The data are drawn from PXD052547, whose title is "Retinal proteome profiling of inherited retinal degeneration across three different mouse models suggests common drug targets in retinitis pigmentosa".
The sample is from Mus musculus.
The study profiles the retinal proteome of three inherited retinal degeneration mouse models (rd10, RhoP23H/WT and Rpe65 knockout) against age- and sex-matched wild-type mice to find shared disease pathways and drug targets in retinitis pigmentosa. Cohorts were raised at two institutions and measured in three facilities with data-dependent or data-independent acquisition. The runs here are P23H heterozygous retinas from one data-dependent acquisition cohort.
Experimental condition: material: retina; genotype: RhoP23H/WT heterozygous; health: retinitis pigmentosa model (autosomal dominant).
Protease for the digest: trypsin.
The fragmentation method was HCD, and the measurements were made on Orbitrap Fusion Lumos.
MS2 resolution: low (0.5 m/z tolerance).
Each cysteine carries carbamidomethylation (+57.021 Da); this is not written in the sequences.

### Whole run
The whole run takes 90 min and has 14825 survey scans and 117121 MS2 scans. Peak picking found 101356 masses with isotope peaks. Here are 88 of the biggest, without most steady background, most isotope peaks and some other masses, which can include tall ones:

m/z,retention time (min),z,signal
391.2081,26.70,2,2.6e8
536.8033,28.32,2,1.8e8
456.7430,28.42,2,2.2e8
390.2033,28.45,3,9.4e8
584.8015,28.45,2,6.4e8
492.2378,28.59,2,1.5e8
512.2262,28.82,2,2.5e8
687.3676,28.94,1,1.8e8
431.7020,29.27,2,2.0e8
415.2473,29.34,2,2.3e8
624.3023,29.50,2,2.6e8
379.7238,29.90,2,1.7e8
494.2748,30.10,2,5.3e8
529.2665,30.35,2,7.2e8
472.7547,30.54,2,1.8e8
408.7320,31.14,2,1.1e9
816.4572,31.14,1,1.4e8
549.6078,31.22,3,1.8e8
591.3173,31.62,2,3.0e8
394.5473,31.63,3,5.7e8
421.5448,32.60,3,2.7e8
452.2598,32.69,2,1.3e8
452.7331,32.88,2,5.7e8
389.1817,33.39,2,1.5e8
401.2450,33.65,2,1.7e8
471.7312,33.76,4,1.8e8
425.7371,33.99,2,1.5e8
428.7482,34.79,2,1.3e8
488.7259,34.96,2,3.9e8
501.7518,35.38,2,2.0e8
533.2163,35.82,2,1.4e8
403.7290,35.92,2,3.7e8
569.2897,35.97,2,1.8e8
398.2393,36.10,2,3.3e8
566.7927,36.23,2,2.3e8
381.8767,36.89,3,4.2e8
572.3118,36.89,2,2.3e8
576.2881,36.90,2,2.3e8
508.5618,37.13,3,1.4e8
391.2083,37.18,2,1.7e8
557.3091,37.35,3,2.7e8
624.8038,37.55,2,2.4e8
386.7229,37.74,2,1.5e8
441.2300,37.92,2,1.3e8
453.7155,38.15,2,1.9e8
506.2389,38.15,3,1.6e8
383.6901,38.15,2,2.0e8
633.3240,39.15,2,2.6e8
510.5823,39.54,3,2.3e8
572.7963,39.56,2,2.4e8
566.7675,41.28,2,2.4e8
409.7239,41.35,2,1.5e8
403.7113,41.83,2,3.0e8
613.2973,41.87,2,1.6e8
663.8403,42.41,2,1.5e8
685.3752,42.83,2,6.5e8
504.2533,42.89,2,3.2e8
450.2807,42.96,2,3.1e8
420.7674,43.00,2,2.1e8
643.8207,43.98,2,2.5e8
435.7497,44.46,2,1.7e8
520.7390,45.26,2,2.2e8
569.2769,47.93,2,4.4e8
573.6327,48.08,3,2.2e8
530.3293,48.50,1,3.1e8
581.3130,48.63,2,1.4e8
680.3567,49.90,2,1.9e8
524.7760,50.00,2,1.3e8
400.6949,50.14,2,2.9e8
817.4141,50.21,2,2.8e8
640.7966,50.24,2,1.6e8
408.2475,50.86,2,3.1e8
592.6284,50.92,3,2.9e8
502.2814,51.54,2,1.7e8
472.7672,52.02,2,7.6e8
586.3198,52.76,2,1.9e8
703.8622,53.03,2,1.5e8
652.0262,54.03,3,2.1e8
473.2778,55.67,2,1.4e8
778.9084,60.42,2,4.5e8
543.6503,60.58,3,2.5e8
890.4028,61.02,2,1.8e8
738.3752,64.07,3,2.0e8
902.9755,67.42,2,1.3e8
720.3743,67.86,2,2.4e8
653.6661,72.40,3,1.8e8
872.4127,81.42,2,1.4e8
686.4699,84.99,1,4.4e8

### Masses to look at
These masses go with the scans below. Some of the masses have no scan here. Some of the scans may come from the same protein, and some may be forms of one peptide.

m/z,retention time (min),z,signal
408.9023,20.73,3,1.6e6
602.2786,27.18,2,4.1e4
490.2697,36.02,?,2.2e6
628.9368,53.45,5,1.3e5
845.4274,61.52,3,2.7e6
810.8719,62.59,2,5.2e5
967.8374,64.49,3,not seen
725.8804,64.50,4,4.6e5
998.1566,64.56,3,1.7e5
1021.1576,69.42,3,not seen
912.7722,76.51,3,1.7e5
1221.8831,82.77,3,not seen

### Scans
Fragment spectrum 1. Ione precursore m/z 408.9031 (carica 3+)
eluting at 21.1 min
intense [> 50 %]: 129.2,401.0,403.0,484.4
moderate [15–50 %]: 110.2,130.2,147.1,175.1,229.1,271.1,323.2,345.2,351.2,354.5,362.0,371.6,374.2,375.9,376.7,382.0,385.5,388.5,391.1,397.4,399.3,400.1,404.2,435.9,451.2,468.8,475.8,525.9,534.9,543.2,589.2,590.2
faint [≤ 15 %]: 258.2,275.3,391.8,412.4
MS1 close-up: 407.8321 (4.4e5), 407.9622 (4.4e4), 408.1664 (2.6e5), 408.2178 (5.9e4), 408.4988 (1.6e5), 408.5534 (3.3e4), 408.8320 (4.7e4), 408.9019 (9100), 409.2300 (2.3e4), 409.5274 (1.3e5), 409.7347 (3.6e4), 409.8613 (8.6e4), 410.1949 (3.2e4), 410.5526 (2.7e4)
Annotation: 175.1 -> y1 +R, 435.9 -> y9 2+, 484.4 -> y10 2+ +P, 323.2 -> y10 3+, 258.2 -> b3 +AEG, 525.9 -> b12 2+, 403.0 -> precursor-H2O 3+
Candidate sequences: {"AEGPGGAGARLLR": "35%"}
Protein: Protocadherin-16 (Dchs1, E9PVD3), if the peptide is right

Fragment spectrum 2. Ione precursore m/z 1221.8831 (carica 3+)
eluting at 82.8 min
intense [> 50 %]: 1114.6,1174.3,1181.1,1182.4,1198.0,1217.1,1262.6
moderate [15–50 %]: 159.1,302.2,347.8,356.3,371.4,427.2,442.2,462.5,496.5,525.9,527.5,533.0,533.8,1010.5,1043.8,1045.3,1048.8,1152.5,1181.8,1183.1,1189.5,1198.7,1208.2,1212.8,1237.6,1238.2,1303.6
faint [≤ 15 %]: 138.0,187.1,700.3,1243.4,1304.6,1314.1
Annotation: 1314.1 -> y13, 1152.5 -> y21 2+, 1181.1 -> y22 2+ +G, 1237.6 -> y23 2+ +I, 187.1 -> b2 +DA, 302.2 -> b3 +D, 533.0 -> b5 +CA, 1189.5 -> b11, 159.1 -> a2, 1303.6 -> b24 2+ or y24 2+
Candidate sequences: {"DADCAPEEAVMIGDDCRDDVDGAQNIGMLGILVK as its M+1 isotope": "20%", "DADCAPEEAVMIGDDCRDDVDGAQN(+0.98)IGMLGILVK": "10%", "DADCAPEEAVMIGDDCRDDVDGAQ(+0.98)NIGMLGILVK": "5%"}
Protein: Haloacid dehalogenase-like hydrolase domain-containing protein 2 (Hdhd2, Q3UGR5), if the peptide is right

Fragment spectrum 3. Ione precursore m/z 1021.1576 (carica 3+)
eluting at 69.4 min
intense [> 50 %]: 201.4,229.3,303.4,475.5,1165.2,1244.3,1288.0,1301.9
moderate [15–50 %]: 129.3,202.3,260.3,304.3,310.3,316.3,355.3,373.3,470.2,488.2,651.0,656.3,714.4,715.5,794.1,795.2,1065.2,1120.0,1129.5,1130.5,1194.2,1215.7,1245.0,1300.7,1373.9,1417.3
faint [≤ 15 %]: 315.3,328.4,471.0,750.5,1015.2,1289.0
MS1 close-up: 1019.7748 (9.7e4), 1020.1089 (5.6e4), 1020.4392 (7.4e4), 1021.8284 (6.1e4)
Annotation: 303.4 -> y2 +QR, 475.5 -> y4 +GD, 1301.9 -> y12, 1065.2 -> y20 2+, 1165.2 -> y22 2+ +AE, 1215.7 -> y23 2+ +T, 1244.3 -> y24 2+ +G, 1288.0 -> y25 2+ +S, 1373.9 -> y27 2+ +GD, 1417.3 -> y28 2+ +S, 229.3 -> b2 +DL, 316.3 -> b3 +S, 373.3 -> b4 +G, 488.2 -> b5 +D, 355.3 -> b4-H2O, 201.4 -> a2, 715.5 -> b8-H2O or y13 2+, 1129.5 -> b23 2+ or y21 2+
Candidate sequences: {"DLSGDSGTAEDLSLLSAKPQ(+0.98)DVGTLDGDQR": "70%"}
Protein: Opioid growth factor receptor (Ogfr, Q99PG2), if the peptide is right

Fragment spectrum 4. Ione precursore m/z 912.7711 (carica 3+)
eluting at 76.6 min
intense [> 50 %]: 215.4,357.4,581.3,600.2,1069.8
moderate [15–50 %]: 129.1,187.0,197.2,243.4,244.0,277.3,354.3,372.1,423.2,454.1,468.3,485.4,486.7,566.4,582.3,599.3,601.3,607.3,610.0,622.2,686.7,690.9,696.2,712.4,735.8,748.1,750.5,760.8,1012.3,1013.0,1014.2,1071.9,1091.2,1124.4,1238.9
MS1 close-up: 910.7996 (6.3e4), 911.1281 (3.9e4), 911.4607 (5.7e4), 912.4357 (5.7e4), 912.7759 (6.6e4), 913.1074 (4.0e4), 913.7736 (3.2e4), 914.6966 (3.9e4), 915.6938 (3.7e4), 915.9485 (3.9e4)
Annotation: 735.8 -> y11 2+, 600.2 -> y14 3+ +DPD, 1013.0 -> y16 2+ +LN, 1069.8 -> y17 2+ +I, 372.1 -> b3 +EIE, 599.3 -> b5 +NL, 712.4 -> b6 +I, 468.3 -> b4-H2O, 581.3 -> b5-H2O, 215.4 -> a2, 582.3 -> b5-H2O 13C
Candidate sequences: {"EIENLILNDPDFQHEDYN(+0.98)FLTR": "15%", "EIENLILNDPDFQHEDYNFLTR(+0.98)": "10%", "EIENLILNDPDFQ(+0.98)HEDYNFLTR": "10%"}
The doubt is over which residue is modified.
Protein: Peroxisomal acyl-coenzyme A oxidase 1 (Acox1, Q9R0H0), if the peptide is right

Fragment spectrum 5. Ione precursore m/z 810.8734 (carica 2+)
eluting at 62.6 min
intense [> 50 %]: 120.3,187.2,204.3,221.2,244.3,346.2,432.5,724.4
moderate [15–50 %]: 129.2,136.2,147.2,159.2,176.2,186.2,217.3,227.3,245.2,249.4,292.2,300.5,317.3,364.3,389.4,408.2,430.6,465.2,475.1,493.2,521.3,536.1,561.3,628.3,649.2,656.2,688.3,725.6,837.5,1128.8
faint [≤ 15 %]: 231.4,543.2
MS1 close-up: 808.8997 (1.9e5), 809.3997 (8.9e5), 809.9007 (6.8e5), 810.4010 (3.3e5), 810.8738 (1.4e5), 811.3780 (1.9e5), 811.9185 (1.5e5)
Annotation: 147.2 -> y1 +K, 204.3 -> y2 +G, 317.3 -> y3 +I, 432.5 -> y4 +D, 561.3 -> y5 +E, 724.4 -> y6 +Y, 837.5 -> y7 +L, 1128.8 -> y9 +YQ, 249.4 -> b2 +FT, 364.3 -> b3 +D, 493.2 -> b4 +E, 656.2 -> b5 +Y, 129.2 -> y1-H2O, 186.2 -> y2-H2O, 231.4 -> b2-H2O, 346.2 -> b3-H2O, 221.2 -> a2, 465.2 -> a4, 628.3 -> a5, 136.2 -> immonium Y, 725.6 -> y6 13C
Candidate sequences: {"FTDEYQLYEDIGK": "99%"}
Protein: Calcium/calmodulin-dependent protein kinase type II subunit beta (Camk2b, P28652)

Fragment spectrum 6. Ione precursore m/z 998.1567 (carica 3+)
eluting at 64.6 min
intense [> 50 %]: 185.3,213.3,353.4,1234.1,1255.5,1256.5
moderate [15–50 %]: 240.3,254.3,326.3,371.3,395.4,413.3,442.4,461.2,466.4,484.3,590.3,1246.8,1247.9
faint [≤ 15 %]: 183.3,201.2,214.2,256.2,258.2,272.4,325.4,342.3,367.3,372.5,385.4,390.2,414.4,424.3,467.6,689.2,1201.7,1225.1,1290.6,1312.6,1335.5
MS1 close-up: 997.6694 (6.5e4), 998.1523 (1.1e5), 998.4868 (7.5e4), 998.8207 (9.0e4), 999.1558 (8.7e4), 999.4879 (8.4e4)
Annotation: none
Candidate sequences: unidentified

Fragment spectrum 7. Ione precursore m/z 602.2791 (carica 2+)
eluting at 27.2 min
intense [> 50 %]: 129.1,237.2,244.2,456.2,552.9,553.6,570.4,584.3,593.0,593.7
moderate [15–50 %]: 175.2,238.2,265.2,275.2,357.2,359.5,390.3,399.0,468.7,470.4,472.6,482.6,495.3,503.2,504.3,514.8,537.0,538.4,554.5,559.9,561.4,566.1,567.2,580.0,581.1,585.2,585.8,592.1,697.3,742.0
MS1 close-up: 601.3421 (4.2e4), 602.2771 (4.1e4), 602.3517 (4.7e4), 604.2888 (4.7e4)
Annotation: none
Candidate sequences: not identified

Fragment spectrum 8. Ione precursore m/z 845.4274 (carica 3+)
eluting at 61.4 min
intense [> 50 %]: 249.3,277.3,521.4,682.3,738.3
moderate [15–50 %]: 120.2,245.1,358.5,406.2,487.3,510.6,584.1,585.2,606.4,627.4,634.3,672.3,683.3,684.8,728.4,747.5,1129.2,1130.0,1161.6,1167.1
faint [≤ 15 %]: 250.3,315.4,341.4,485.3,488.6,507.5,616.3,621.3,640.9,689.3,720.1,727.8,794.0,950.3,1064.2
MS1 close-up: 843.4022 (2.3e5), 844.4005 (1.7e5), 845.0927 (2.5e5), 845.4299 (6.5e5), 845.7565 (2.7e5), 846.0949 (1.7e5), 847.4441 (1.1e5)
Annotation: 488.6 -> y4, 682.3 -> y6 +PP, 584.1 -> y11 2+, 627.4 -> y12 2+ +S, 1129.2 -> y21 2+, 277.3 -> b2 +FE, 406.2 -> b3 +E, 521.4 -> b4 +D, 634.3 -> b5 +I, 747.5 -> b6 +I, 640.9 -> b11 2+, 616.3 -> b5-H2O, 1064.2 -> b20-H2O 2+, 249.3 -> a2, 606.4 -> a5, 684.8 -> y13 2+ or b12 2+, 120.2 -> immonium F, 683.3 -> y6 13C
Candidate sequences: {"FEEDIINSMSNSPATSKPPVTLR as its M+1 isotope": "85%"}
Protein: Poly(rC)-binding protein 3 (Pcbp3, P57722)

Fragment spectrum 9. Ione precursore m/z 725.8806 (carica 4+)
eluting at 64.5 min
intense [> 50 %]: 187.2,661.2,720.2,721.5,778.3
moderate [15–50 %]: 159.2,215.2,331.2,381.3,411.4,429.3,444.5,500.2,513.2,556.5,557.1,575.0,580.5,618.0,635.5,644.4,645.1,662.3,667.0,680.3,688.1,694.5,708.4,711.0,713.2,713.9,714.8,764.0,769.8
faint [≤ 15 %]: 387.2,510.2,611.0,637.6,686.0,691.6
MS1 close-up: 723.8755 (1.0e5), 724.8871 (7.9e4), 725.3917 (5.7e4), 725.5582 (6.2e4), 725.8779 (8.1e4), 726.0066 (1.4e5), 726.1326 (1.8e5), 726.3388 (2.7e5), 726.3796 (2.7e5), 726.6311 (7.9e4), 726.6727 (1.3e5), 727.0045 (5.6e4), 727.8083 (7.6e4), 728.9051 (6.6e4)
Annotation: 661.2 -> y6, 411.4 -> y7 2+ +C, 644.4 -> b13 2+, 778.3 -> b16 2+ +PGI, 580.5 -> b18 3+ +LA, 331.2 -> y6 2+ or b7-H2O 2+
Candidate sequences: {"QVASHVGLHSASIPGILALDLCPSDTNK": "90%"}
Protein: Pre-mRNA-processing factor 19 (Prpf19, Q99KP6)

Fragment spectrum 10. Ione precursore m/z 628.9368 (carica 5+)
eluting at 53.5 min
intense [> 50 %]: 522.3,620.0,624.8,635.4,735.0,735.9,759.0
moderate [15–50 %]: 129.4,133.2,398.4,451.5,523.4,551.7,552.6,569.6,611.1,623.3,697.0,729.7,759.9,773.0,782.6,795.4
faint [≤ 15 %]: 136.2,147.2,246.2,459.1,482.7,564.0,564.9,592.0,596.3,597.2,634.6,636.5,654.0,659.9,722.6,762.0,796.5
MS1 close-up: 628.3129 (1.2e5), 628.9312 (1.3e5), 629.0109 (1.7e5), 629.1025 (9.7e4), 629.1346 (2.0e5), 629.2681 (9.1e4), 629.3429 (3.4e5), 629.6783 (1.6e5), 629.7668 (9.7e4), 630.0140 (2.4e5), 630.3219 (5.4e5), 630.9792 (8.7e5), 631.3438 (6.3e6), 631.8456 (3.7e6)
Annotation: 451.5 -> y3 +YIR, 522.3 -> y4 +A, 635.4 -> y5 +I, 795.4 -> y6 +C, 398.4 -> y6 2+, 620.0 -> y11 2+, 654.0 -> b18 3+, 697.0 -> b19 3+ +E, 759.0 -> b21 3+ +DA, 136.2 -> immonium Y, 636.5 -> y5 13C, 796.5 -> y6 13C
Candidate sequences: {"NSKPIHTTILNPHVHVIGEDAACIAYIR as its M+1 isotope": "75%", "N(+0.98)SKPIHTTILNPHVHVIGEDAACIAYIR": "10%", "NSKPIHTTILN(+0.98)PHVHVIGEDAACIAYIR": "5%"}
Protein: Calcium/calmodulin-dependent protein kinase type II subunit beta (Camk2b, P28652) (or a close relative)

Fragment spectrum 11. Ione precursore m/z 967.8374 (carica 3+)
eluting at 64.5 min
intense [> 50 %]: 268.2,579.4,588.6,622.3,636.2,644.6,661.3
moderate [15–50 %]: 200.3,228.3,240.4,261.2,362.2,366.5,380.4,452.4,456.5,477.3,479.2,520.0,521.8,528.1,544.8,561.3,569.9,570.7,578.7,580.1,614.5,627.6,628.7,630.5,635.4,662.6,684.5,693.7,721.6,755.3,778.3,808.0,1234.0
Annotation: 261.2 -> y2 +NK, 362.2 -> y3 +T, 477.3 -> y4 +D, 661.3 -> y6 +PS, 228.3 -> b2 +QV, 622.3 -> b6, 644.6 -> b13 2+, 721.6 -> b15 2+ +PG, 778.3 -> b16 2+ +I, 200.3 -> a2
Candidate sequences: {"QVASHVGLHSASIPGILALDLCPSDTNK as its M+1 isotope": "75%"}
Protein: Pre-mRNA-processing factor 19 (Prpf19, Q99KP6), if the peptide is right

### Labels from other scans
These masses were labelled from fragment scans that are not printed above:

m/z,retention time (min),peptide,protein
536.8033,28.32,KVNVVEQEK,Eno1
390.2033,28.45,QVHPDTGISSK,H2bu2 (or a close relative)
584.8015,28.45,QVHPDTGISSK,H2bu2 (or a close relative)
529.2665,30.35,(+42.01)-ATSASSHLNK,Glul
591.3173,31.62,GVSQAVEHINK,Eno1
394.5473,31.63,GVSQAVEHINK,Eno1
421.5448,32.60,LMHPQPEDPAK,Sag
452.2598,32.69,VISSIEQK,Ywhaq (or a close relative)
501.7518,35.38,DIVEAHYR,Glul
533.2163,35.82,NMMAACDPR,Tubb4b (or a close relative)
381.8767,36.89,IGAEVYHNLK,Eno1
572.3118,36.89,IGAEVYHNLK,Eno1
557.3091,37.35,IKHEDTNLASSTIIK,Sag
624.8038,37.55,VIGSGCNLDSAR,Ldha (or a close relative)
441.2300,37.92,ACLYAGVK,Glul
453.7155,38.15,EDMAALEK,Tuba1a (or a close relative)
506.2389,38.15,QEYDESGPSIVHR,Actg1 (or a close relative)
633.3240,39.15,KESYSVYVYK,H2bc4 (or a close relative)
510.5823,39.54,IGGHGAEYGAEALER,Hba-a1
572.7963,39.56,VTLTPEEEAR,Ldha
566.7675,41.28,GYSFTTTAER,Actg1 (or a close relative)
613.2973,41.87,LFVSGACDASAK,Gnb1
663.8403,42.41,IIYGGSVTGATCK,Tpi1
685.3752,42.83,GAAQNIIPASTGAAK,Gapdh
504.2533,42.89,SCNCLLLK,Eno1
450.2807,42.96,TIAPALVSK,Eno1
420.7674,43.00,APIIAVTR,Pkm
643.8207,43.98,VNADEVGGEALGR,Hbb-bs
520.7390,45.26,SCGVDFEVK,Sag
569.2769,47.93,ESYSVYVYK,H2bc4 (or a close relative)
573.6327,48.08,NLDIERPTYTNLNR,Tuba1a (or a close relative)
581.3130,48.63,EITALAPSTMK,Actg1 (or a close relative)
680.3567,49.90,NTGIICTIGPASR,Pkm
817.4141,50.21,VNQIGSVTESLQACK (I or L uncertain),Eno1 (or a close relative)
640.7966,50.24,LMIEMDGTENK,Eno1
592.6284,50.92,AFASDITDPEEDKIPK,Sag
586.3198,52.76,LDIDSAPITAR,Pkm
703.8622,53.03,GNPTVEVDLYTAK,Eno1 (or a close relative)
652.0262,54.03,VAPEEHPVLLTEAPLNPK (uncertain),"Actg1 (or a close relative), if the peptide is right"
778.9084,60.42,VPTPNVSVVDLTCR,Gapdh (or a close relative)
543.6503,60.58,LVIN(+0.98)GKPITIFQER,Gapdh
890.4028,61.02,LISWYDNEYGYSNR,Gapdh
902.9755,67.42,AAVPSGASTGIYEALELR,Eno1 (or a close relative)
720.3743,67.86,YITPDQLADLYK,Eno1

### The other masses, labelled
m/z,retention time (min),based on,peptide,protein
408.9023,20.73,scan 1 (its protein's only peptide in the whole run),AEGPGGAGARLLR (only a guess),"Dchs1, if the peptide is right (rests on one peptide)"
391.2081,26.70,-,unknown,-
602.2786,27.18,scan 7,unknown,-
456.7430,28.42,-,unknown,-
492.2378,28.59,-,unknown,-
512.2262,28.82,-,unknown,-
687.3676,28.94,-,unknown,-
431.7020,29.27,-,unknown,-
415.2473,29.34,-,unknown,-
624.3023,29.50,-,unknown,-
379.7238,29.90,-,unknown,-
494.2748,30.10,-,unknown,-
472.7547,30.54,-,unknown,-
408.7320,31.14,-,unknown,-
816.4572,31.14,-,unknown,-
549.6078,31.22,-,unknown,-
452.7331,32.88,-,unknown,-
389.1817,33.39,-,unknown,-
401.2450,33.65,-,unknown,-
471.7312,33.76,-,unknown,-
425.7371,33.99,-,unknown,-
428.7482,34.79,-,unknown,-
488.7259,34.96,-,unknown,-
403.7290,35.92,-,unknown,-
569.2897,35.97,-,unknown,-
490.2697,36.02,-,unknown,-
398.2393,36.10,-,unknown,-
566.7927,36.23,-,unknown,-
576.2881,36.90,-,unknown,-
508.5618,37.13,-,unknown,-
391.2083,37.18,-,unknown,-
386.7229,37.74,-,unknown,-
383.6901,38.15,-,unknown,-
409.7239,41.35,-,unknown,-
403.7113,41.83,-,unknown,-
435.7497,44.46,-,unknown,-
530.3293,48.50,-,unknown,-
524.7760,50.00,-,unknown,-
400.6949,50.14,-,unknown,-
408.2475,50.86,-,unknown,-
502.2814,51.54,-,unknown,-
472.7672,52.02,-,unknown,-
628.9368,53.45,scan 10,NSKPIHTTILNPHVHVIGEDAACIAYIR as its M+1 isotope (modification uncertain),Camk2b (or a close relative)
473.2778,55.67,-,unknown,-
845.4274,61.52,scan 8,FEEDIINSMSNSPATSKPPVTLR as its M+1 isotope,Pcbp3
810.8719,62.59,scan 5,FTDEYQLYEDIGK,Camk2b
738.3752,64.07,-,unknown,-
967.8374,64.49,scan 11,QVASHVGLHSASIPGILALDLCPSDTNK as its M+1 isotope (uncertain),"Prpf19, if the peptide is right"
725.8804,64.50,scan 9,QVASHVGLHSASIPGILALDLCPSDTNK,Prpf19
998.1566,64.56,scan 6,unknown,-
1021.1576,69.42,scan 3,DLSGDSGTAEDLSLLSAKPQ(+0.98)DVGTLDGDQR (uncertain),"Ogfr, if the peptide is right"
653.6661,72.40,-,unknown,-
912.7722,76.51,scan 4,EIENLILNDPDFQHEDYN(+0.98)FLTR (only a guess),"Acox1, if the peptide is right"
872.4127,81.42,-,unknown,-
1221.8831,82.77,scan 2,DADCAPEEAVMIGDDCRDDVDGAQNIGMLGILVK as its M+1 isotope (only a guess),"Hdhd2, if the peptide is right"
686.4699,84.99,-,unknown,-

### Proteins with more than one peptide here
- Scans 5 and 10: 2 peptides of Calcium/calmodulin-dependent protein kinase type II subunit beta (Camk2b, P28652). These scans cover residues 10-22 and 470-497 of its 542 residues. 1 of the peptides could also come from a close relative.